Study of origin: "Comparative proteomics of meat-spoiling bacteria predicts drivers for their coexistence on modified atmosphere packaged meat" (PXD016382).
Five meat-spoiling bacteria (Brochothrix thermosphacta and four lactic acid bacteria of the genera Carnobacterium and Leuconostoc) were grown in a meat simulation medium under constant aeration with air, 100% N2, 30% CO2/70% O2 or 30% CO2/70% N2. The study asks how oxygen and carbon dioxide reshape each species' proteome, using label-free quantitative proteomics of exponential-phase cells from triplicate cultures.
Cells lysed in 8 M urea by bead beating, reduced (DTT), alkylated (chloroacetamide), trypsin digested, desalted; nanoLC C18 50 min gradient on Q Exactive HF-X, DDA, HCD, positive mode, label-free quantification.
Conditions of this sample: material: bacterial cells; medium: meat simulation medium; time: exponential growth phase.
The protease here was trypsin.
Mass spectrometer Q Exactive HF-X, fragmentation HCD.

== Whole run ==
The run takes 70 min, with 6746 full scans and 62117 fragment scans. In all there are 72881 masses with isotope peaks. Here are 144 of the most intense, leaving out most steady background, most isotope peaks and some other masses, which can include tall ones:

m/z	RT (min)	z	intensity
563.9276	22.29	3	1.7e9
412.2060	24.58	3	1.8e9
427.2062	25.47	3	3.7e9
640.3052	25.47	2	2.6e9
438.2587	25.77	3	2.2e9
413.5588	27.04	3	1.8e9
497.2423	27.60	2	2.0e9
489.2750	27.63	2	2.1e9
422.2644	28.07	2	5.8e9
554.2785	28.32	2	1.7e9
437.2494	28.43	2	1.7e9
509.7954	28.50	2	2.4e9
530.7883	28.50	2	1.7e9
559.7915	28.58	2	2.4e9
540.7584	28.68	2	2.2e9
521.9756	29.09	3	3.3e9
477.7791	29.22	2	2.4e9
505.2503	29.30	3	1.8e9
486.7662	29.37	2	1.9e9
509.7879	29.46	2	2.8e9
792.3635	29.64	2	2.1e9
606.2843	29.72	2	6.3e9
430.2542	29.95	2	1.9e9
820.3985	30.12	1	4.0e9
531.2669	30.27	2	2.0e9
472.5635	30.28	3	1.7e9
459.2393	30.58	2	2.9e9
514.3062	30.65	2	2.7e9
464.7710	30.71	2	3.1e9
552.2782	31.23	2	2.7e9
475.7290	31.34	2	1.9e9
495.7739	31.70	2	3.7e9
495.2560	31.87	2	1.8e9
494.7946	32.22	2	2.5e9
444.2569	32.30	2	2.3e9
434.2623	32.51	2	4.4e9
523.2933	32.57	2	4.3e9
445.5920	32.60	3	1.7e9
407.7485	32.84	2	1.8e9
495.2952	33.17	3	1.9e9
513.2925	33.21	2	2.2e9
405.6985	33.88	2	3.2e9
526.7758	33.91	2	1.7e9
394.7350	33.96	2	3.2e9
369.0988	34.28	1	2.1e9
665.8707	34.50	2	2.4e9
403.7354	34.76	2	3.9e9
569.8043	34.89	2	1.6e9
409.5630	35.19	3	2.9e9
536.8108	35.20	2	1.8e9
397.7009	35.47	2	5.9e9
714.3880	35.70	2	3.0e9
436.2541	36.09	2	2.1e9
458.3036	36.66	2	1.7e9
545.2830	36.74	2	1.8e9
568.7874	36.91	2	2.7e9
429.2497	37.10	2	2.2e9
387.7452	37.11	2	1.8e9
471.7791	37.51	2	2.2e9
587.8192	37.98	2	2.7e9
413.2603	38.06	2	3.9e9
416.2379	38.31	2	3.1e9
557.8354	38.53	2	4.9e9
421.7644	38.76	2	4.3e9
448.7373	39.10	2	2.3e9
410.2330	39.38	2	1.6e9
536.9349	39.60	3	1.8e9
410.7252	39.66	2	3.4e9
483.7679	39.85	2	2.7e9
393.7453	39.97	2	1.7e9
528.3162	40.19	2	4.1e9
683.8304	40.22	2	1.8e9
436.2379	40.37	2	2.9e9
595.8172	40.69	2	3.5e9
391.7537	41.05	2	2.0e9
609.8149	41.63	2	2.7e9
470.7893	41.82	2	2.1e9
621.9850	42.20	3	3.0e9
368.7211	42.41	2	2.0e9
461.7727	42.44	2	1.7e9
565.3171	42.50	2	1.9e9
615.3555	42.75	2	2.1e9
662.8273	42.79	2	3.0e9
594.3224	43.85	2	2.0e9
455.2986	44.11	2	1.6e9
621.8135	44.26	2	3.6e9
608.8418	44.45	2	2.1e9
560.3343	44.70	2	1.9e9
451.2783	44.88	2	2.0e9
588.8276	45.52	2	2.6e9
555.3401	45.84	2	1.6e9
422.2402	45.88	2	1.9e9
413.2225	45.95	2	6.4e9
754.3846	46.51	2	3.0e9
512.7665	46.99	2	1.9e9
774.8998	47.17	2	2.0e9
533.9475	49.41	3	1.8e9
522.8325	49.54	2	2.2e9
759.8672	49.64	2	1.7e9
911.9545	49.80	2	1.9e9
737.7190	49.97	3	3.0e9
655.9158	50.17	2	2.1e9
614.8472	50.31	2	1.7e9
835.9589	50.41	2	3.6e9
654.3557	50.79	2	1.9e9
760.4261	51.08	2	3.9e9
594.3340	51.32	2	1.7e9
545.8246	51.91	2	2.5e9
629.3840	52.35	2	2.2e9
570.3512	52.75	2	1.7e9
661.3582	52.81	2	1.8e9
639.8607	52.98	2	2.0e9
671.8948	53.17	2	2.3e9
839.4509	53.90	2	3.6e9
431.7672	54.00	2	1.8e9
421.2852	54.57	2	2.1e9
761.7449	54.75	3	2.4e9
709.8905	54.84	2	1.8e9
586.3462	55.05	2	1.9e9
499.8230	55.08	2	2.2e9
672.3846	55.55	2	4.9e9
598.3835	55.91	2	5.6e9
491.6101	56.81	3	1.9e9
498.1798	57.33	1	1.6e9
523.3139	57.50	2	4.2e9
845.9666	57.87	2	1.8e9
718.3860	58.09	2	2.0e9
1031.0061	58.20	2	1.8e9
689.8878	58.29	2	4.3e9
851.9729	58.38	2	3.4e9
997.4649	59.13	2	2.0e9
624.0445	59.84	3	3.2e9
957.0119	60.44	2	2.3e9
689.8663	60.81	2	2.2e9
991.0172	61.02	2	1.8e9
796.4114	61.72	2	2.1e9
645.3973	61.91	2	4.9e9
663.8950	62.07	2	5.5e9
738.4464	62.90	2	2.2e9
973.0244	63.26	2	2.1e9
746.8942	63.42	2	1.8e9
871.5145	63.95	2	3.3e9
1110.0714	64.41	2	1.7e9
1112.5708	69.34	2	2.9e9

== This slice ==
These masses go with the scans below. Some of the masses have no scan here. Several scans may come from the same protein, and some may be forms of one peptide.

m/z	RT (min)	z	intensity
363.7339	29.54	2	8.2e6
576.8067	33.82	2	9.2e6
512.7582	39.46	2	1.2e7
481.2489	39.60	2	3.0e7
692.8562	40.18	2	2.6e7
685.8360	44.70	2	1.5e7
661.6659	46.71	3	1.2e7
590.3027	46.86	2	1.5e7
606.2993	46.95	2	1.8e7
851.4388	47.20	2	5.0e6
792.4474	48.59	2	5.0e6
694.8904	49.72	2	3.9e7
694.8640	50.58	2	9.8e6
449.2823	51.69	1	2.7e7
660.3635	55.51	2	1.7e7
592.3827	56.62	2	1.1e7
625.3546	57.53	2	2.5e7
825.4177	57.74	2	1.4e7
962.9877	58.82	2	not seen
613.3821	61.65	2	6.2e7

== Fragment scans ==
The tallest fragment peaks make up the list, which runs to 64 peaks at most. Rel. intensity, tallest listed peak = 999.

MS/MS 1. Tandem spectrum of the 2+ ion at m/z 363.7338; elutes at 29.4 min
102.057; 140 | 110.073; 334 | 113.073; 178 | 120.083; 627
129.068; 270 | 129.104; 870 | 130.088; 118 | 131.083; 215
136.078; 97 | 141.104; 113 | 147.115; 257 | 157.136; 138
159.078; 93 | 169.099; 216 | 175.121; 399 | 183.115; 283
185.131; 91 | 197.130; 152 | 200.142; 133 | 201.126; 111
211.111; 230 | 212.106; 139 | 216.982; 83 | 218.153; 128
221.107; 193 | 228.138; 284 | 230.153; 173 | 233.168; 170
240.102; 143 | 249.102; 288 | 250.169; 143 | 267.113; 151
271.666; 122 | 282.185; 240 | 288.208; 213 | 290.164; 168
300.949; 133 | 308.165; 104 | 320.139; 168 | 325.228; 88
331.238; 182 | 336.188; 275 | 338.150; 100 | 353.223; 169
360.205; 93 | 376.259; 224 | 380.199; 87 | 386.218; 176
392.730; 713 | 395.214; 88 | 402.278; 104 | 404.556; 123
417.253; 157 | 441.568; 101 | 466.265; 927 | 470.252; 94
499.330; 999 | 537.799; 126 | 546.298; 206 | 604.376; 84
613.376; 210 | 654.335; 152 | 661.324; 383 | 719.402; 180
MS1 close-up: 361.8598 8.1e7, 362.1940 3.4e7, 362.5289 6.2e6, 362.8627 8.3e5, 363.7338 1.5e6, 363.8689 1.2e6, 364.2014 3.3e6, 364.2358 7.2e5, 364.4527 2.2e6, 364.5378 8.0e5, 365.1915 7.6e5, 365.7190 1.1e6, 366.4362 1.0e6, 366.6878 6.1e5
Fragment ions:
y1-18	129.104
y1-17	130.088
y1	147.115
a2	200.142
y2-17	201.126
b2-17	211.111
y2	218.153
b2	228.138
y5(2+)	250.169
int(PAL)	282.185
b3-17	308.165
y3	331.238
int(PALA)	353.223
y4	402.278
y5	499.330
y6	613.376
Top hit: INPALAK (prob. 99%)

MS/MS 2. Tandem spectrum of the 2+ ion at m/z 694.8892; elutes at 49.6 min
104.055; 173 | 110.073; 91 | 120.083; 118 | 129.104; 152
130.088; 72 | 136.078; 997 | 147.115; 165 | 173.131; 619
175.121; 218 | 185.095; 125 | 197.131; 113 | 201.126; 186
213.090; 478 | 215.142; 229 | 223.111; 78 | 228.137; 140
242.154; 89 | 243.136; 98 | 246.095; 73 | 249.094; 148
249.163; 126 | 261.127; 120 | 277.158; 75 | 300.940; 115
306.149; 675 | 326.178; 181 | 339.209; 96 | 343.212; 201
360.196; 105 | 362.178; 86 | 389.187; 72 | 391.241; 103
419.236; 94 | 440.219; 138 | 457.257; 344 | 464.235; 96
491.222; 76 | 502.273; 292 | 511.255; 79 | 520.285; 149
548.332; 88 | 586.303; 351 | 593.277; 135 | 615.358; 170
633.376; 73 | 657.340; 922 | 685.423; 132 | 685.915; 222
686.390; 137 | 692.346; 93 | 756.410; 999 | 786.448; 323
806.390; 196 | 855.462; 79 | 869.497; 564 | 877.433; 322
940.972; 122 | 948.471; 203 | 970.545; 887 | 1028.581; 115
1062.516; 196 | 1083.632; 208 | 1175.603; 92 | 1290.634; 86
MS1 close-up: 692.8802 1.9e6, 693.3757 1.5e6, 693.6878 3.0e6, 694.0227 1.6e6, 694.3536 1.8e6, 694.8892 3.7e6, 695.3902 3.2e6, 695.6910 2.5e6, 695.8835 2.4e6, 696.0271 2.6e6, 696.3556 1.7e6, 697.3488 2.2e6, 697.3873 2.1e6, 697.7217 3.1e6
Fragment ions:
immonium Y	136.078
y1	175.121
int(LT-18)	197.131
int(LT)	215.142
int(YL-28)	249.163
int(YL)	277.158
b3	306.149
y3	343.212
a4	391.241
b4	419.236
y4	457.257
b5-18	502.273
b5	520.285
y5	586.303
b6-18	615.358
b6	633.376
y6	657.340
y7	756.410
y8	869.497
y9	970.545
y10	1083.632
Top hit: AAYLTLVAENPAR (prob. 99%)

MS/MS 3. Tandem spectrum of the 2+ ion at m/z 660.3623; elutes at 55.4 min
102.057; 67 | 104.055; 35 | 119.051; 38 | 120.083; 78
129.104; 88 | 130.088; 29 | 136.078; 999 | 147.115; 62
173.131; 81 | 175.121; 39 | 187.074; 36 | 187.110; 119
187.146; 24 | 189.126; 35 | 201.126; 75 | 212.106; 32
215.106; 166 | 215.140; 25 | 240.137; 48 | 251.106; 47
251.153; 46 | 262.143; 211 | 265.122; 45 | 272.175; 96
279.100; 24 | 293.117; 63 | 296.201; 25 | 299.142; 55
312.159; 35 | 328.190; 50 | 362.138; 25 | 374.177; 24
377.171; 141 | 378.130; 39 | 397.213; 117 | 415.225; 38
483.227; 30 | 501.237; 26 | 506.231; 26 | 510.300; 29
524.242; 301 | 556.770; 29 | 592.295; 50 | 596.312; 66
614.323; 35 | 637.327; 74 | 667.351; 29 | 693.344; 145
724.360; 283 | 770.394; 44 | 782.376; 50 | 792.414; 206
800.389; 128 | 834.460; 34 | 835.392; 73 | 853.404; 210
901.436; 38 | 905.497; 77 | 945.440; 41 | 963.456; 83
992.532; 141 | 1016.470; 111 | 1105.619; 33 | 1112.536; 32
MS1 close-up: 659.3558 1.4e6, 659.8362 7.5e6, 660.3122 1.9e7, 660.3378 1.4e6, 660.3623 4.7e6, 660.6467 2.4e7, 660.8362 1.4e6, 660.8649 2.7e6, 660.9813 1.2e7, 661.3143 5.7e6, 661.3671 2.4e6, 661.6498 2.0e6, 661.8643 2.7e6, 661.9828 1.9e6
Fragment ions:
y1	175.121
a2	187.110
b2	215.106
b3	328.190
b4-18	397.213
b4	415.225
b5-18	510.300
y5	592.295
y6	693.344
y7	792.414
y8	905.497
y9	992.532
y10	1105.619
Top hit: DVLSIVTC[Carbamidomethyl]SAVR (prob. 99%)

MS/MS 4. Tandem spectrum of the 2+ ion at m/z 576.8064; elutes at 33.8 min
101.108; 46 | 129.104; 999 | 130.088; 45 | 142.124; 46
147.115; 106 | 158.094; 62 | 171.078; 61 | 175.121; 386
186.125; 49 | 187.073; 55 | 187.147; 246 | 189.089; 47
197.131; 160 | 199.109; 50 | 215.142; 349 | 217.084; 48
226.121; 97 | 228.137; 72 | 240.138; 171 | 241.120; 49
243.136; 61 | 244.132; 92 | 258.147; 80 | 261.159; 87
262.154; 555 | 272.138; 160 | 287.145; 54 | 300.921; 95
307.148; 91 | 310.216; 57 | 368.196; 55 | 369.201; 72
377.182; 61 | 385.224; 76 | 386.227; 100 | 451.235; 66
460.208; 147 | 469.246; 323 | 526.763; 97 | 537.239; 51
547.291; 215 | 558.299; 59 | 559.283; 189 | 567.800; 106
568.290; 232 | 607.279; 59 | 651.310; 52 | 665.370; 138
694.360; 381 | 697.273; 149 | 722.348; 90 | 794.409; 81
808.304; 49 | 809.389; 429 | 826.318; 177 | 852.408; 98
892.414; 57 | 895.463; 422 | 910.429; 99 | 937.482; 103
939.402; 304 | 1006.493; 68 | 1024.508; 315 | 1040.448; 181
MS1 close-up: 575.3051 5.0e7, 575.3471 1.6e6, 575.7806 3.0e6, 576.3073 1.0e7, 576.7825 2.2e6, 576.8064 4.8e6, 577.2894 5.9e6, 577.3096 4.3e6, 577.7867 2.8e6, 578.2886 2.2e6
Fragment ions:
a1	101.108
y1-17	158.094
y1	175.121
b2-18	240.138
b2-17	241.120
b2	258.147
y3	451.235
y4-17	547.291
prec-18(2+)	567.800
prec-17(2+)	568.290
y5	665.370
y6	794.409
y7	895.463
y8-18	1006.493
y8	1024.508
Top hit: KETETIFER (prob. 99%)

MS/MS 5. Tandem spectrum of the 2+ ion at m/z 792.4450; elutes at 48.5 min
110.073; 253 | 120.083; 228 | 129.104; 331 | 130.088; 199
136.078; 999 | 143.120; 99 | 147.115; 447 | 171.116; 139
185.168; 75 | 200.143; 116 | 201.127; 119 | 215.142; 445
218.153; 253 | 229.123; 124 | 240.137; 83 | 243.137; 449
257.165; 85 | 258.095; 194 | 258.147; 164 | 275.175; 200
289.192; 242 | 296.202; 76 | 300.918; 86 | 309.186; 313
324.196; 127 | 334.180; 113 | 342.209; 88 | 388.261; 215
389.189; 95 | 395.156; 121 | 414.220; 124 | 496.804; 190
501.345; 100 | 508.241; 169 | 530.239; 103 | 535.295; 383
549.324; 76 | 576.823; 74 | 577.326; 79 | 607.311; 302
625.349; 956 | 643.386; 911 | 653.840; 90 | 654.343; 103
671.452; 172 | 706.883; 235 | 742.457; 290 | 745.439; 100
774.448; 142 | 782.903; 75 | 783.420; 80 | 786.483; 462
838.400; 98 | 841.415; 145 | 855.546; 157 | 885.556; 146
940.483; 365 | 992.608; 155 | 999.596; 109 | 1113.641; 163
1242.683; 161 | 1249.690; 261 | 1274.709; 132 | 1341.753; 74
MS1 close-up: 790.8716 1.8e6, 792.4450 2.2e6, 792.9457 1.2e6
Fragment ions:
y1-18	129.104
y1-17	130.088
y1	147.115
a2	215.142
b2	243.137
y2-18	257.165
y2-17	258.147
y2	275.175
b3-18	324.196
b3	342.209
y3	388.261
y4	501.345
y6	671.452
y7	786.483
y8	885.556
y9	999.596
y10	1113.641
y11	1242.683
y12	1341.753
Top hit: EIVENNVN[Deamidated]GLLLQK (prob. 99%)

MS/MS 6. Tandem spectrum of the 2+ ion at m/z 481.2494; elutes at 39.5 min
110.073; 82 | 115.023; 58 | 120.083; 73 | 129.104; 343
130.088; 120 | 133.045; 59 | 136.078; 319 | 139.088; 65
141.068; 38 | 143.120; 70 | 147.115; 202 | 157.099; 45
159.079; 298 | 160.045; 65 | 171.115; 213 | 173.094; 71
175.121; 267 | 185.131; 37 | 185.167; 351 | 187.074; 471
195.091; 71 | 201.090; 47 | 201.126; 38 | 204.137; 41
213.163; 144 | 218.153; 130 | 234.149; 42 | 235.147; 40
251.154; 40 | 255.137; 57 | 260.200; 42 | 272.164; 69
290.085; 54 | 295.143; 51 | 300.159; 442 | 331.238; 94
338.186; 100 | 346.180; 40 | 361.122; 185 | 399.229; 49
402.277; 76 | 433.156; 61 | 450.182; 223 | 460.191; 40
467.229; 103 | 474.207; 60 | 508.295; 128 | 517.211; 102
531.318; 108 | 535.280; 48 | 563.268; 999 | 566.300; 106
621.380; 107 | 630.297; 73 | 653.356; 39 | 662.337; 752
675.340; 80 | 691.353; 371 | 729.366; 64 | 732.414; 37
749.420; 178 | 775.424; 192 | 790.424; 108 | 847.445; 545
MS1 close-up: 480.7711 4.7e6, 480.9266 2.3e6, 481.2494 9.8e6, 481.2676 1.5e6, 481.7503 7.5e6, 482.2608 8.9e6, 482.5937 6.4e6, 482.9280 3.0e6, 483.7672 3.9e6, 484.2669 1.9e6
Fragment ions:
immonium C(cam)	133.045
a2	159.079
y1	175.121
b2	187.074
a3	272.164
b3	300.159
b4	399.229
y3-17	433.156
y3	450.182
y4	563.268
y5	662.337
y6	775.424
Top hit: DALVIC[Carbamidomethyl]DR (prob. 98%)

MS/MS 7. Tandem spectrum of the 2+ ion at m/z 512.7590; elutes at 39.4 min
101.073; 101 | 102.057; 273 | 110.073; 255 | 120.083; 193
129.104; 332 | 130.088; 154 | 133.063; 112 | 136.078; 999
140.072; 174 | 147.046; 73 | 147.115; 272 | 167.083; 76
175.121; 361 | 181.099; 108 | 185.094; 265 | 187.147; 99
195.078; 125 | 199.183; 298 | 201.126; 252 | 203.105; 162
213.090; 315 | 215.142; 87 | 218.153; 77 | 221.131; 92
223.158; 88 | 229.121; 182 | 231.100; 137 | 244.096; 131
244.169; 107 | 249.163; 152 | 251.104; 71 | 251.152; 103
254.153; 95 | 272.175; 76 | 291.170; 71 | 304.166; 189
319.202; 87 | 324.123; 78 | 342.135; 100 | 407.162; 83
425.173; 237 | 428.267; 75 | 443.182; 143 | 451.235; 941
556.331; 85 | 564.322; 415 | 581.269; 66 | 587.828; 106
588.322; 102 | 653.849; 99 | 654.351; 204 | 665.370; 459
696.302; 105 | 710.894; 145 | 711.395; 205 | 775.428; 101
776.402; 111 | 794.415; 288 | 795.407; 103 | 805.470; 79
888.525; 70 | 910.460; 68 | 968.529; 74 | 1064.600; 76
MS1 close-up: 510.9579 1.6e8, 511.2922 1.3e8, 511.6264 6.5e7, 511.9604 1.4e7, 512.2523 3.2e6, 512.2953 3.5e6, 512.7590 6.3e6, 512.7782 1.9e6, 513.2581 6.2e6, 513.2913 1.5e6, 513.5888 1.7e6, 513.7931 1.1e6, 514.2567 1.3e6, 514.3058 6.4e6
Against scan 4, this peptide measures about 128.09 Da lighter. Recurring here: scan 4's y1, y3, y5 and y6.
Fragment ions:
a1	102.057
immonium F	120.083
y1	175.121
a2	203.105
b2-18	213.090
b2	231.100
y2	304.166
b3-18	342.135
b4-18	443.182
y3	451.235
y4	564.322
y5	665.370
y6-18	776.402
y6	794.415
Top hit: ETETIFER (prob. 99%)

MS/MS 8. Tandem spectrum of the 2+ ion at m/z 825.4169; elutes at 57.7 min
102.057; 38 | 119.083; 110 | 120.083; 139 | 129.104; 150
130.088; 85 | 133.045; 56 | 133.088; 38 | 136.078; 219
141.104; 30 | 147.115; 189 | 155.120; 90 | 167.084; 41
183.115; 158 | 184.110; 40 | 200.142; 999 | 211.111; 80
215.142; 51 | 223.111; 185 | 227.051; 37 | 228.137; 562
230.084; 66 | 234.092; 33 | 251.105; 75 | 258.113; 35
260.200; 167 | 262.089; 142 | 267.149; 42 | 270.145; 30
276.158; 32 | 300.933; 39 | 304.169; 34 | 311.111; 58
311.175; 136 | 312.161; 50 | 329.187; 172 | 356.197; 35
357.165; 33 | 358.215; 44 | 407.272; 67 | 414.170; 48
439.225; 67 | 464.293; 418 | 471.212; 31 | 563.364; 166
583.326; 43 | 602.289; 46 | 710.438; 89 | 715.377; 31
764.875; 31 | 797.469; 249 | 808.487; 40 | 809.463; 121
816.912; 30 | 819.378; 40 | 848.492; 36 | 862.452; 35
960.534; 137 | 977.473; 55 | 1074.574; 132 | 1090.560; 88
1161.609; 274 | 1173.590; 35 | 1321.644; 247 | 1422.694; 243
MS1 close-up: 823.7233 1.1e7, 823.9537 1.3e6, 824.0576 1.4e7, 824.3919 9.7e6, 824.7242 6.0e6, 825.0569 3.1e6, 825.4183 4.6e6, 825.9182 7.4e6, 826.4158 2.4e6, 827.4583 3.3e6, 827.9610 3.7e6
Fragment ions:
immonium F	120.083
y1-18	129.104
y1-17	130.088
immonium C(cam)	133.045
immonium Y	136.078
y1	147.115
a2	200.142
b2-17	211.111
int(LT)	215.142
b2	228.137
int(TC[Carbamidomethyl]-28)	234.092
y2	260.200
int(TC[Carbamidomethyl])	262.089
int(FVG)	304.169
b3-18	311.175
b3-17	312.161
b3	329.187
y3	407.272
y4	464.293
b4-18	471.212
y5	563.364
y6	710.438
y7	797.469
y8	960.534
y9	1074.574
y10	1161.609
y11	1321.644
y12	1422.694
Top hit: NLTC[Carbamidomethyl]SNYSFVGFLK (prob. 99%)
Probably co-isolated: SYYM[Oxidation]LDFLYYEK, charge 2, m/z 825.88; its peaks: b2 251.105, y2 276.158, b3 414.170, y3 439.225, y4 602.289, y5 715.377, y6 862.452, y7 977.473, y8 1090.560

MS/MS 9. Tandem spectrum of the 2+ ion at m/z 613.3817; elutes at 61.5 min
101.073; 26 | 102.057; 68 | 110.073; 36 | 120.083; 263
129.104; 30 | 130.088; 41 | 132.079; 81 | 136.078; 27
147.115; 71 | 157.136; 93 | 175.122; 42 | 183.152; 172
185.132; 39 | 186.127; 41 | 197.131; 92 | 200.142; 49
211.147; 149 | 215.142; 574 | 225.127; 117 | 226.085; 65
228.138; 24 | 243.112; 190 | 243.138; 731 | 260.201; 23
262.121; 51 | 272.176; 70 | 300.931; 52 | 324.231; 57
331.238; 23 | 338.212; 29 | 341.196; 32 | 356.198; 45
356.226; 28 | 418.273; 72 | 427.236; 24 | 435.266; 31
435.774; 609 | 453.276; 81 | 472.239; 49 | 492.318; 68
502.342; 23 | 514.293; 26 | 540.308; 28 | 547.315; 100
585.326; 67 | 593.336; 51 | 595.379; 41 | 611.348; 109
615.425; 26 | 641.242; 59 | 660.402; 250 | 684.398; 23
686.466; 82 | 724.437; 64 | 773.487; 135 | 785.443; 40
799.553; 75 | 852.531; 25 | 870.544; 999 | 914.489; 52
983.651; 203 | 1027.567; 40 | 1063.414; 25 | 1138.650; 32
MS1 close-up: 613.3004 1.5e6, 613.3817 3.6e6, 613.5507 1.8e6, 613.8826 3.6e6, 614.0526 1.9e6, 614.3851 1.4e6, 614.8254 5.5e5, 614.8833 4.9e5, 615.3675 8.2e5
Fragment ions:
a1	102.057
y1-18	129.104
y1-17	130.088
y1	147.115
int(AI-28)	157.136
int(LP-28)	183.152
int(AI)	185.132
int(LP)	211.147
a2	215.142
b2-18	225.127
b2	243.138
y2	260.201
int(LLP)	324.231
y3	331.238
b3-18	338.212
b3	356.226
y4	418.273
b4-18	435.266
y8(2+)	435.774
b4	453.276
y9(2+)	492.318
int(PLLES)	540.308
y5	547.315
int(PLLESA)	611.348
y6	660.402
y7	773.487
y8-18	852.531
y8	870.544
Top hit: ELLPLLESAIK (prob. 99%)
Probably co-isolated: NQIAIALTLLR, charge 2, m/z 613.39; its peaks: y1 175.122, b2 243.112, b3 356.198, b4 427.236, y4 502.342, y5 615.425, y6 686.466, y7 799.553

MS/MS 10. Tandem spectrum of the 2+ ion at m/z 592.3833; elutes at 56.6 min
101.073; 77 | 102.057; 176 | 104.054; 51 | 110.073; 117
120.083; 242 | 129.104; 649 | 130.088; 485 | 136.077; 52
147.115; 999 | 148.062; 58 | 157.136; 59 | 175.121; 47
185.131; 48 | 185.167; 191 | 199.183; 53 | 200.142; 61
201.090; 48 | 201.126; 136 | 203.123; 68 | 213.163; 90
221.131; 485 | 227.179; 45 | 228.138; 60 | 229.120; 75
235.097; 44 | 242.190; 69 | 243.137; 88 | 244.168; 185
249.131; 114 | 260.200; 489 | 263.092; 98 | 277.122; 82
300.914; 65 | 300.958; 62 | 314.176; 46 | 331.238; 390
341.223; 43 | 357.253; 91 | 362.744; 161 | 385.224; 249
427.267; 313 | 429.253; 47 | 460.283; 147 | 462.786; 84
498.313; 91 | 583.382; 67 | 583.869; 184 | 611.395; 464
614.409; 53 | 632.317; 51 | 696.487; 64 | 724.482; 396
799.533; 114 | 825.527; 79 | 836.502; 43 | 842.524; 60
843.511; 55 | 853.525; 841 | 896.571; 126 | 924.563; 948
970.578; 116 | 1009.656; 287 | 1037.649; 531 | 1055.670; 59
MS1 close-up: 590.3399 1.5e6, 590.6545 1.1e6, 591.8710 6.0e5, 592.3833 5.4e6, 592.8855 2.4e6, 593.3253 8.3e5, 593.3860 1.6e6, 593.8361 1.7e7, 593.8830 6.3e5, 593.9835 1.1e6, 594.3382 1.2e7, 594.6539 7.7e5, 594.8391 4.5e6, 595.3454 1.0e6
Fragment ions:
immonium E	102.057
y1-18	129.104
y1-17	130.088
y1	147.115
int(AL-28)	157.136
int(AL)	185.131
int(LL-28)	199.183
int(EA)	201.090
int(LD-28)	201.126
int(LL)	227.179
int(LD)	229.120
y2-18	242.190
int(IE)	243.137
y2	260.200
int(IEA)	314.176
y3	331.238
b6(2+)	362.744
b3	385.224
b7(2+)	427.267
y4	460.283
b8(2+)	462.786
b4	498.313
prec-18(2+)	583.382
prec-17(2+)	583.869
b5	611.395
a6	696.487
b6	724.482
y7	799.533
a7	825.527
b7-17	836.502
b7	853.525
a8	896.571
b8	924.563
a9	1009.656
b9	1037.649
Top hit: RLDLLIEALK (prob. 99%)
Probably co-isolated: IVQDILNIVR, charge 2, m/z 591.87; its peaks: y1 175.121, b2 213.163, b3 341.223, y5 614.409, y7 842.524, y8 970.578

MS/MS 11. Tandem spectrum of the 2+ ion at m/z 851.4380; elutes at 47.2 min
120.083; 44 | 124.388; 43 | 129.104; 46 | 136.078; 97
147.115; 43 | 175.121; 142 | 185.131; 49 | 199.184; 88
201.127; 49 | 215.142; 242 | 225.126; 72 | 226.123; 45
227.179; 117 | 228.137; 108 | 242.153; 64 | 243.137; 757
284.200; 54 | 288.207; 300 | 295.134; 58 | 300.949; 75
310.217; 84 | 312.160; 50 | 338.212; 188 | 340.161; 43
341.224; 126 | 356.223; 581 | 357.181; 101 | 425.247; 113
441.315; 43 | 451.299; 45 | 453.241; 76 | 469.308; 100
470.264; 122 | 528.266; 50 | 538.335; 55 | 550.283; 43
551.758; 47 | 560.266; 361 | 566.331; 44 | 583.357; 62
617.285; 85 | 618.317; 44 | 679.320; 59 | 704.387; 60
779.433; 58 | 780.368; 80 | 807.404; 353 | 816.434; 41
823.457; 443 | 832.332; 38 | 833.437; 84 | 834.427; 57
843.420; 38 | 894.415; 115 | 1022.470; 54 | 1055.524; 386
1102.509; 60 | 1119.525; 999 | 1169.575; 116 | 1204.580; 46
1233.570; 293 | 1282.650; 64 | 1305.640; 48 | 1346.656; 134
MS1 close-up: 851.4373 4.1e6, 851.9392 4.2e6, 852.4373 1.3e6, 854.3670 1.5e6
Fragment ions:
y1	175.121
int(LI-28)	199.184
a2	215.142
b2-18	225.126
int(PQ)	226.123
int(LI)	227.179
int(LN)	228.137
b2	243.137
y2	288.207
b3-18	338.212
int(ILN)	341.224
b3	356.223
a4	441.315
b4-18	451.299
b4	469.308
y9-64(2+)	528.266
y9-17(2+)	551.758
y9(2+)	560.266
b5-17	566.331
b5	583.357
y10(2+)	617.285
y5	679.320
y6	780.368
y7	894.415
y8	1022.470
y9-64	1055.524
y9-17	1102.509
y9	1119.525
y10-64	1169.575
y10	1233.570
y11-64	1282.650
y11	1346.656
Top hit: ELILNPQNTEM[Oxidation]DIR (prob. 99%)

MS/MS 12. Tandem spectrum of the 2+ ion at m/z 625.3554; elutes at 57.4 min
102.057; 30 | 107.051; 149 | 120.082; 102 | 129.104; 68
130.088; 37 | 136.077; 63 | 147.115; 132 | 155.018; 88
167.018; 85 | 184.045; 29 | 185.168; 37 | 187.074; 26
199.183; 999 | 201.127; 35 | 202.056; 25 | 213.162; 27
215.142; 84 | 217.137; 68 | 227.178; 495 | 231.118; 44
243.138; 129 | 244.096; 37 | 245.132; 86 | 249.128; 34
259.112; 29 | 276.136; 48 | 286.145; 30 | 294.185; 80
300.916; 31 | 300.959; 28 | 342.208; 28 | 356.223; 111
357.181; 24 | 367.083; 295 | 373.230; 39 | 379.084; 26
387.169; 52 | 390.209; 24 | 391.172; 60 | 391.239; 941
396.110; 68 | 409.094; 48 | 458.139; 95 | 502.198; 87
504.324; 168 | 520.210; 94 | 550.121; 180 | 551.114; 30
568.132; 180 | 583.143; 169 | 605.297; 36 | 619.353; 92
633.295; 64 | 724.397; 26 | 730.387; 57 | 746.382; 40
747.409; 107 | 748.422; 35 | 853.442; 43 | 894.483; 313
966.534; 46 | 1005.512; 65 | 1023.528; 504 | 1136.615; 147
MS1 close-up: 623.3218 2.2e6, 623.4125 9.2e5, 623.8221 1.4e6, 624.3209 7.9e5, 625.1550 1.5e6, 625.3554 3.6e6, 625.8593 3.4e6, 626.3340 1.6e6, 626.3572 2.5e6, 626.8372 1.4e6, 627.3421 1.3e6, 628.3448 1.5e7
Fragment ions:
immonium E	102.057
immonium F	120.082
y1-18	129.104
y1-17	130.088
y1	147.115
a2	199.183
int(LE-28)	215.142
int(PF-28)	217.137
b2	227.178
int(LE)	243.138
int(QD)	244.096
int(PF)	245.132
int(FQ)	276.136
y2	294.185
b3	356.223
int(QDI)	357.181
y3-18	373.230
int(LEF)	390.209
y3	391.239
y4	504.324
int(EFQD)	520.210
y5	619.353
y6-17	730.387
b6	746.382
y6	747.409
y7	894.483
y8-18	1005.512
y8	1023.528
y9	1136.615
Top hit: ILEFQDIPFK (prob. 99%)

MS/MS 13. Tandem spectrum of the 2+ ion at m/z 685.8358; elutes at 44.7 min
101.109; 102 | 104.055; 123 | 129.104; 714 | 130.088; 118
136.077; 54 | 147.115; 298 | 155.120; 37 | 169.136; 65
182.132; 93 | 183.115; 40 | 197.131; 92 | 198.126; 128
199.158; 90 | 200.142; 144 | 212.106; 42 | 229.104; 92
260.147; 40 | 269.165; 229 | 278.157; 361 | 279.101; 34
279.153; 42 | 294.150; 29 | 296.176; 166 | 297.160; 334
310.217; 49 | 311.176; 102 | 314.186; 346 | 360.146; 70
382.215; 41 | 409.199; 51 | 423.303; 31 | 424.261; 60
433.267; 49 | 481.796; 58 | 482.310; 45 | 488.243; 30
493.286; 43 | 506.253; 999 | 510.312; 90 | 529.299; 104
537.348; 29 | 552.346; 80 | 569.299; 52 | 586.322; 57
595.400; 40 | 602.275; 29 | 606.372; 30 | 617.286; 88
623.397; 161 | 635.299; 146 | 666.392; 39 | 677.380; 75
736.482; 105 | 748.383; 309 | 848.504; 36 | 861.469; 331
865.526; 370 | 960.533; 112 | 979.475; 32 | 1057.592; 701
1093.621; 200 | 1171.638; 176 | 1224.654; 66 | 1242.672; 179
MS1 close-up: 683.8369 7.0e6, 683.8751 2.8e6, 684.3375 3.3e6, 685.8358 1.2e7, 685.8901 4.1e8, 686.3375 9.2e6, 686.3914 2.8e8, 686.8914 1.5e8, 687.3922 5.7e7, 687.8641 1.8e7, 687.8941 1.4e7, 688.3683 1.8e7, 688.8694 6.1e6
Fragment ions:
y1-17	130.088
immonium Y	136.077
y1	147.115
y5-18(2+)	278.157
b2	279.101
y8	979.475
Top hit: YDLYENESPLK (prob. 90%)

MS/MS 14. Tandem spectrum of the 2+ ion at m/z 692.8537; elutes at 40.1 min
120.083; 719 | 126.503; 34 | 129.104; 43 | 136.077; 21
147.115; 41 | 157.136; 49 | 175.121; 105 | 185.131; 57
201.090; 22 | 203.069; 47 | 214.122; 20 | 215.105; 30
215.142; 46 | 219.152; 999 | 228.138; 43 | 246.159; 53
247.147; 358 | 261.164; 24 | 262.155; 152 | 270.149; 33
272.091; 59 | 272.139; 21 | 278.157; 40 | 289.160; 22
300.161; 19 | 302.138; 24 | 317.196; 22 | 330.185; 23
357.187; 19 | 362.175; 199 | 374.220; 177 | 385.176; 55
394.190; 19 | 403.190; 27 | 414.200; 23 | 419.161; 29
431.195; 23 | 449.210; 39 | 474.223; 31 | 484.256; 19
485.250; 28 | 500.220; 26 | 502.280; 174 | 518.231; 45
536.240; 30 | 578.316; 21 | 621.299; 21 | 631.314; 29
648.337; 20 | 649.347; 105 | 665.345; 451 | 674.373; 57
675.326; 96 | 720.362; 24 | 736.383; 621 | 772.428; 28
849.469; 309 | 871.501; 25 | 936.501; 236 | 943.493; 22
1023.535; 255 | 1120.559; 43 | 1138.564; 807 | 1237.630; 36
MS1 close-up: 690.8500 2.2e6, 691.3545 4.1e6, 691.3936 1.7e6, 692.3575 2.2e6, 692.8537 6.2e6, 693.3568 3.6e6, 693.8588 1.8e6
Fragment ions:
immonium F	120.083
immonium Y	136.077
int(LA-28)	157.136
y1	175.121
int(LA)	185.131
int(DS)	203.069
int(VD)	215.105
a2	219.152
y2	246.159
b2	247.147
int(VDS)	302.138
y3	317.196
b3	362.175
y4	374.220
int(DSSL)	403.190
b4-18	431.195
b4	449.210
y5-17	485.250
y5	502.280
b5-18	518.231
b5	536.240
b6-18	631.314
y6	665.345
b7	720.362
y7	736.383
y8	849.469
y9	936.501
y10	1023.535
y11-18	1120.559
y11	1138.564
y12	1237.630
Top hit: FVDSSLAYQGAAR (prob. 99%)

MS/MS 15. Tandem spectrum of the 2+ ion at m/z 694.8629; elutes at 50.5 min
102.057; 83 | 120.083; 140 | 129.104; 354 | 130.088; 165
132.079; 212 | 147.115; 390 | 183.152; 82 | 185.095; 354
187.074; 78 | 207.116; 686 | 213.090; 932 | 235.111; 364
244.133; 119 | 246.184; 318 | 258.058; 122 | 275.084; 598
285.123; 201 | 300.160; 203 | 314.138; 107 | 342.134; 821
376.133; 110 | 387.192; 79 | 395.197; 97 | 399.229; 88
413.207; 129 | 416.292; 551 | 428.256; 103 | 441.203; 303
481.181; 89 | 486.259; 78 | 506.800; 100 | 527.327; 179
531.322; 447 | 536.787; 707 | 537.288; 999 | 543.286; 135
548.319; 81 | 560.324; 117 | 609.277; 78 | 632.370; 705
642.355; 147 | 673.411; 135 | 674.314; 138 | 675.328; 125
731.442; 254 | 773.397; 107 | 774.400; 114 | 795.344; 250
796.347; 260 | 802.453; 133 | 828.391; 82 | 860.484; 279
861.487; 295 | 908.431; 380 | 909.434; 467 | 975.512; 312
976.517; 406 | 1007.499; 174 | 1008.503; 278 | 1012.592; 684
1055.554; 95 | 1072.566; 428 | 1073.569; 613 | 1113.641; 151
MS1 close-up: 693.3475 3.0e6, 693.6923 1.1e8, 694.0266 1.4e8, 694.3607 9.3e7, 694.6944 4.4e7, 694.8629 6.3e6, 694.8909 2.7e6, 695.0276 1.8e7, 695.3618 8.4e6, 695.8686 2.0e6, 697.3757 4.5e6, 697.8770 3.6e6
Fragment ions:
immonium E	102.057
b2-17	258.058
b2	275.084
b3	376.133
y9(2+)	506.800
y10-18(2+)	548.319
y5	560.324
y6	673.411
y7	802.453
y9	1012.592
y10	1113.641
Top hit: NC[Carbamidomethyl]TPLEIANSIR at M+1 (prob. 80%); something else (prob. 20%)

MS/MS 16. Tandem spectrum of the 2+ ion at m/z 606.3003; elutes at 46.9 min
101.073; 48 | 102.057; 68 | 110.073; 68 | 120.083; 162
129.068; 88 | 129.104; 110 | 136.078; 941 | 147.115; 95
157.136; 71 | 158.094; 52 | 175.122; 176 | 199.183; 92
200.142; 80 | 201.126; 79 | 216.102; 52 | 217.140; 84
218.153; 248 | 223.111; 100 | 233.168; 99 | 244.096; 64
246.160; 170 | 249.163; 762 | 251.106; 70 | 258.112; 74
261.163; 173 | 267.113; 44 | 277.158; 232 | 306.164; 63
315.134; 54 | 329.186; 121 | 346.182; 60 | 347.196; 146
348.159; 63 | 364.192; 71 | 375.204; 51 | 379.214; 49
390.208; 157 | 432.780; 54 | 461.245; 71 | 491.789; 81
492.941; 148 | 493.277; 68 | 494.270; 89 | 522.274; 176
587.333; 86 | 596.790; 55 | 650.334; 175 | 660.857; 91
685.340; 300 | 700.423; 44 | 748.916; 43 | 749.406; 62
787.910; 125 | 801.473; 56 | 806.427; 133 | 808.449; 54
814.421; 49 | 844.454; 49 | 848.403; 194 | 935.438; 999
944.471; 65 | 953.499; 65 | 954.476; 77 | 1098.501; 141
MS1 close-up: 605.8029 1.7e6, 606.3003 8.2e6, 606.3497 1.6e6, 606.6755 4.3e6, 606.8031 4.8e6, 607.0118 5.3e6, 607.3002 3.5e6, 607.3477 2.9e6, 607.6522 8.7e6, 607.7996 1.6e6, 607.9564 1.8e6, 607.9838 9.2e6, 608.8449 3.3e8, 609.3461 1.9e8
Fragment ions:
immonium E	102.057
immonium F	120.083
immonium Y	136.078
y1-17	158.094
y1	175.122
int(YS-28)	223.111
y2	246.160
a2	249.163
int(YS)	251.106
b2	277.158
b3-18	346.182
int(FEA)	348.159
b3	364.192
y3	375.204
y4	522.274
y5	685.340
y6	848.403
y7	935.438
y8	1098.501
Top hit: LYSYYFEAR (prob. 99%)
Probably co-isolated: GAEFGVGFEAAR, charge 2, m/z 605.81; its peaks: b2 129.068, b3 258.112, y6 650.334, y7 749.406, y8 806.427, y9 953.499

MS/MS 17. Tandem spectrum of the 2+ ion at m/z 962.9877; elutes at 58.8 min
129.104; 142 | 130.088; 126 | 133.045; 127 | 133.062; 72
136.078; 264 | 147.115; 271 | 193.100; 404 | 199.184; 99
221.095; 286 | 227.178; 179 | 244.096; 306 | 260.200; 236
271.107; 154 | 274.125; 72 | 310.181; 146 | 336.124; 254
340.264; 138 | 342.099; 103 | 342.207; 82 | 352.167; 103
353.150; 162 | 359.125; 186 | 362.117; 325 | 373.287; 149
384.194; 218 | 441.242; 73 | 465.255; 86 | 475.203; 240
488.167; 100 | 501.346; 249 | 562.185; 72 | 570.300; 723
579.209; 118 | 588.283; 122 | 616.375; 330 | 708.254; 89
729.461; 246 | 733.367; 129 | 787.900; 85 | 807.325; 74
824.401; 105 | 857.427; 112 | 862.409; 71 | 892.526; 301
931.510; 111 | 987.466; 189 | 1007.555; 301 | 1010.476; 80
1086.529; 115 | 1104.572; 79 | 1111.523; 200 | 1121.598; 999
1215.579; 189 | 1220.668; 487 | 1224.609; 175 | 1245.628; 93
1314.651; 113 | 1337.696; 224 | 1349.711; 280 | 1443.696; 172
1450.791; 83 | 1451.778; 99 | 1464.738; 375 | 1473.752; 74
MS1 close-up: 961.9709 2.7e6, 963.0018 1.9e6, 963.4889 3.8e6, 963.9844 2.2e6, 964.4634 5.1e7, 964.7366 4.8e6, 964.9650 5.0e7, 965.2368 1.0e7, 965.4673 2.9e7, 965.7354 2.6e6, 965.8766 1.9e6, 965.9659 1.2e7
Fragment ions:
y1-18	129.104
y1-17	130.088
immonium C(cam)	133.045
immonium Y	136.078
y1	147.115
y2	310.181
int(LIL)	340.264
b3	362.117
b4	475.203
y4	570.300
b5	588.283
y5	733.367
y7	1010.476
y8	1111.523
y9	1224.609
y10	1337.696
y11	1450.791
Top hit: SNC[Carbamidomethyl]LILLTNYYPYYK (prob. 90%)

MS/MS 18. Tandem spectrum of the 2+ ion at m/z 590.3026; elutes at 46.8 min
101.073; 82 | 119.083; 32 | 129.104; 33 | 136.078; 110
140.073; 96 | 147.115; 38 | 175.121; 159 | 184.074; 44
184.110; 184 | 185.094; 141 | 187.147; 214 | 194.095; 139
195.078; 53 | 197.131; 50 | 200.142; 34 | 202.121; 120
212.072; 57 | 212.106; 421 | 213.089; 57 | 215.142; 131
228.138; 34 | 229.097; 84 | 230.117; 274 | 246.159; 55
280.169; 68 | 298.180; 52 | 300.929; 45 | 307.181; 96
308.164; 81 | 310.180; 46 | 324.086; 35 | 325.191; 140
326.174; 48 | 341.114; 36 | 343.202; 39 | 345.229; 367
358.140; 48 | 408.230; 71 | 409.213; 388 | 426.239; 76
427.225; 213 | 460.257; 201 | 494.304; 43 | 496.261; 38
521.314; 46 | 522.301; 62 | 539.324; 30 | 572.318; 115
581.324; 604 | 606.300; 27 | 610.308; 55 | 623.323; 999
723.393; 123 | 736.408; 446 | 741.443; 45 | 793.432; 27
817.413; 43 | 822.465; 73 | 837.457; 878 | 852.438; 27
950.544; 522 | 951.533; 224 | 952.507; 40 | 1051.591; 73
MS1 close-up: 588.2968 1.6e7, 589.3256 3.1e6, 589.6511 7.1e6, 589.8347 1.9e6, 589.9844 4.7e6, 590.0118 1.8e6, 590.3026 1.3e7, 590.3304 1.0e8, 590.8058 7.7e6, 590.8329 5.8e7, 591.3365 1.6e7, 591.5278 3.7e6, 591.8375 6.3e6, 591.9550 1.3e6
Fragment ions:
y1-18	129.104
immonium Y	136.078
y1	147.115
b2-17	212.072
b2	229.097
y2	310.180
b3-17	341.114
b3	358.140
y3	496.261
y4	610.308
y5	723.393
y6	822.465
Top hit: NNEVLNWYK (prob. 90%)

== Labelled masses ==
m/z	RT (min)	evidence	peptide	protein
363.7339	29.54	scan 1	INPALAK	tmk
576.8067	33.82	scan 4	KETETIFER	Glycosyl transferase family 1 (A0A2R7ZYX0)
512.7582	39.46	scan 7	ETETIFER	Glycosyl transferase family 1 (A0A2R7ZYX0)
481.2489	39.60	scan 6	DALVIC[Carbamidomethyl]DR	tmk
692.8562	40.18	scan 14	FVDSSLAYQGAAR	tmk
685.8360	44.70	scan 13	YDLYENESPLK	Glycosyl transferase family 1 (A0A2R7ZYX0)
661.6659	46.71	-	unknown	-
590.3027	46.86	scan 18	NNEVLNWYK	Glycosyl transferase family 1 (A0A2R7ZYX0)
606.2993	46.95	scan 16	LYSYYFEAR	Glycosyl transferase family 1 (A0A2R7ZYX0)
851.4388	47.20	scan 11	ELILNPQNTEM[Oxidation]DIR	tmk
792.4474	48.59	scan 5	EIVENNVN[Deamidated]GLLLQK	Glycosyl transferase family 1 (A0A2R7ZYX0)
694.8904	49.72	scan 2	AAYLTLVAENPAR	tmk
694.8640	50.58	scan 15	NC[Carbamidomethyl]TPLEIANSIR at M+1 (uncertain)	Glycosyl transferase family 1 (A0A2R7ZYX0), if the peptide is right
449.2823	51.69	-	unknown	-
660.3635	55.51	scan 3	DVLSIVTC[Carbamidomethyl]SAVR	Glycosyl transferase family 1 (A0A2R7ZYX0)
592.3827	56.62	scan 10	RLDLLIEALK	Glycosyl transferase family 1 (A0A2R7ZYX0)
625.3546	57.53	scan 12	ILEFQDIPFK	Glycosyl transferase family 1 (A0A2R7ZYX0)
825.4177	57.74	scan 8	NLTC[Carbamidomethyl]SNYSFVGFLK	Glycosyl transferase family 1 (A0A2R7ZYX0)
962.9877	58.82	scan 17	SNC[Carbamidomethyl]LILLTNYYPYYK	Glycosyl transferase family 1 (A0A2R7ZYX0)
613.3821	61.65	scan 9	ELLPLLESAIK	tmk

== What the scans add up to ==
- Scans 1, 2, 6, 9, 11 and 14: 6 peptides of Thymidylate kinase (tmk, A0A2R8A406). These scans cover residues 22-32, 52-65, 83-110 and 172-184 of its 213 residues.
- Scans 3, 4, 5, 7, 8, 10, 12, 13, 16, 17 and 18: 11 peptides of Glycosyl transferase family 1 (CKN69_01955, A0A2R7ZYX0). These scans cover residues 2-16, 93-110, 169-179, 235-246, 250-269, 289-311 and 351-364 of its 418 residues. Scan 15 may belong here too.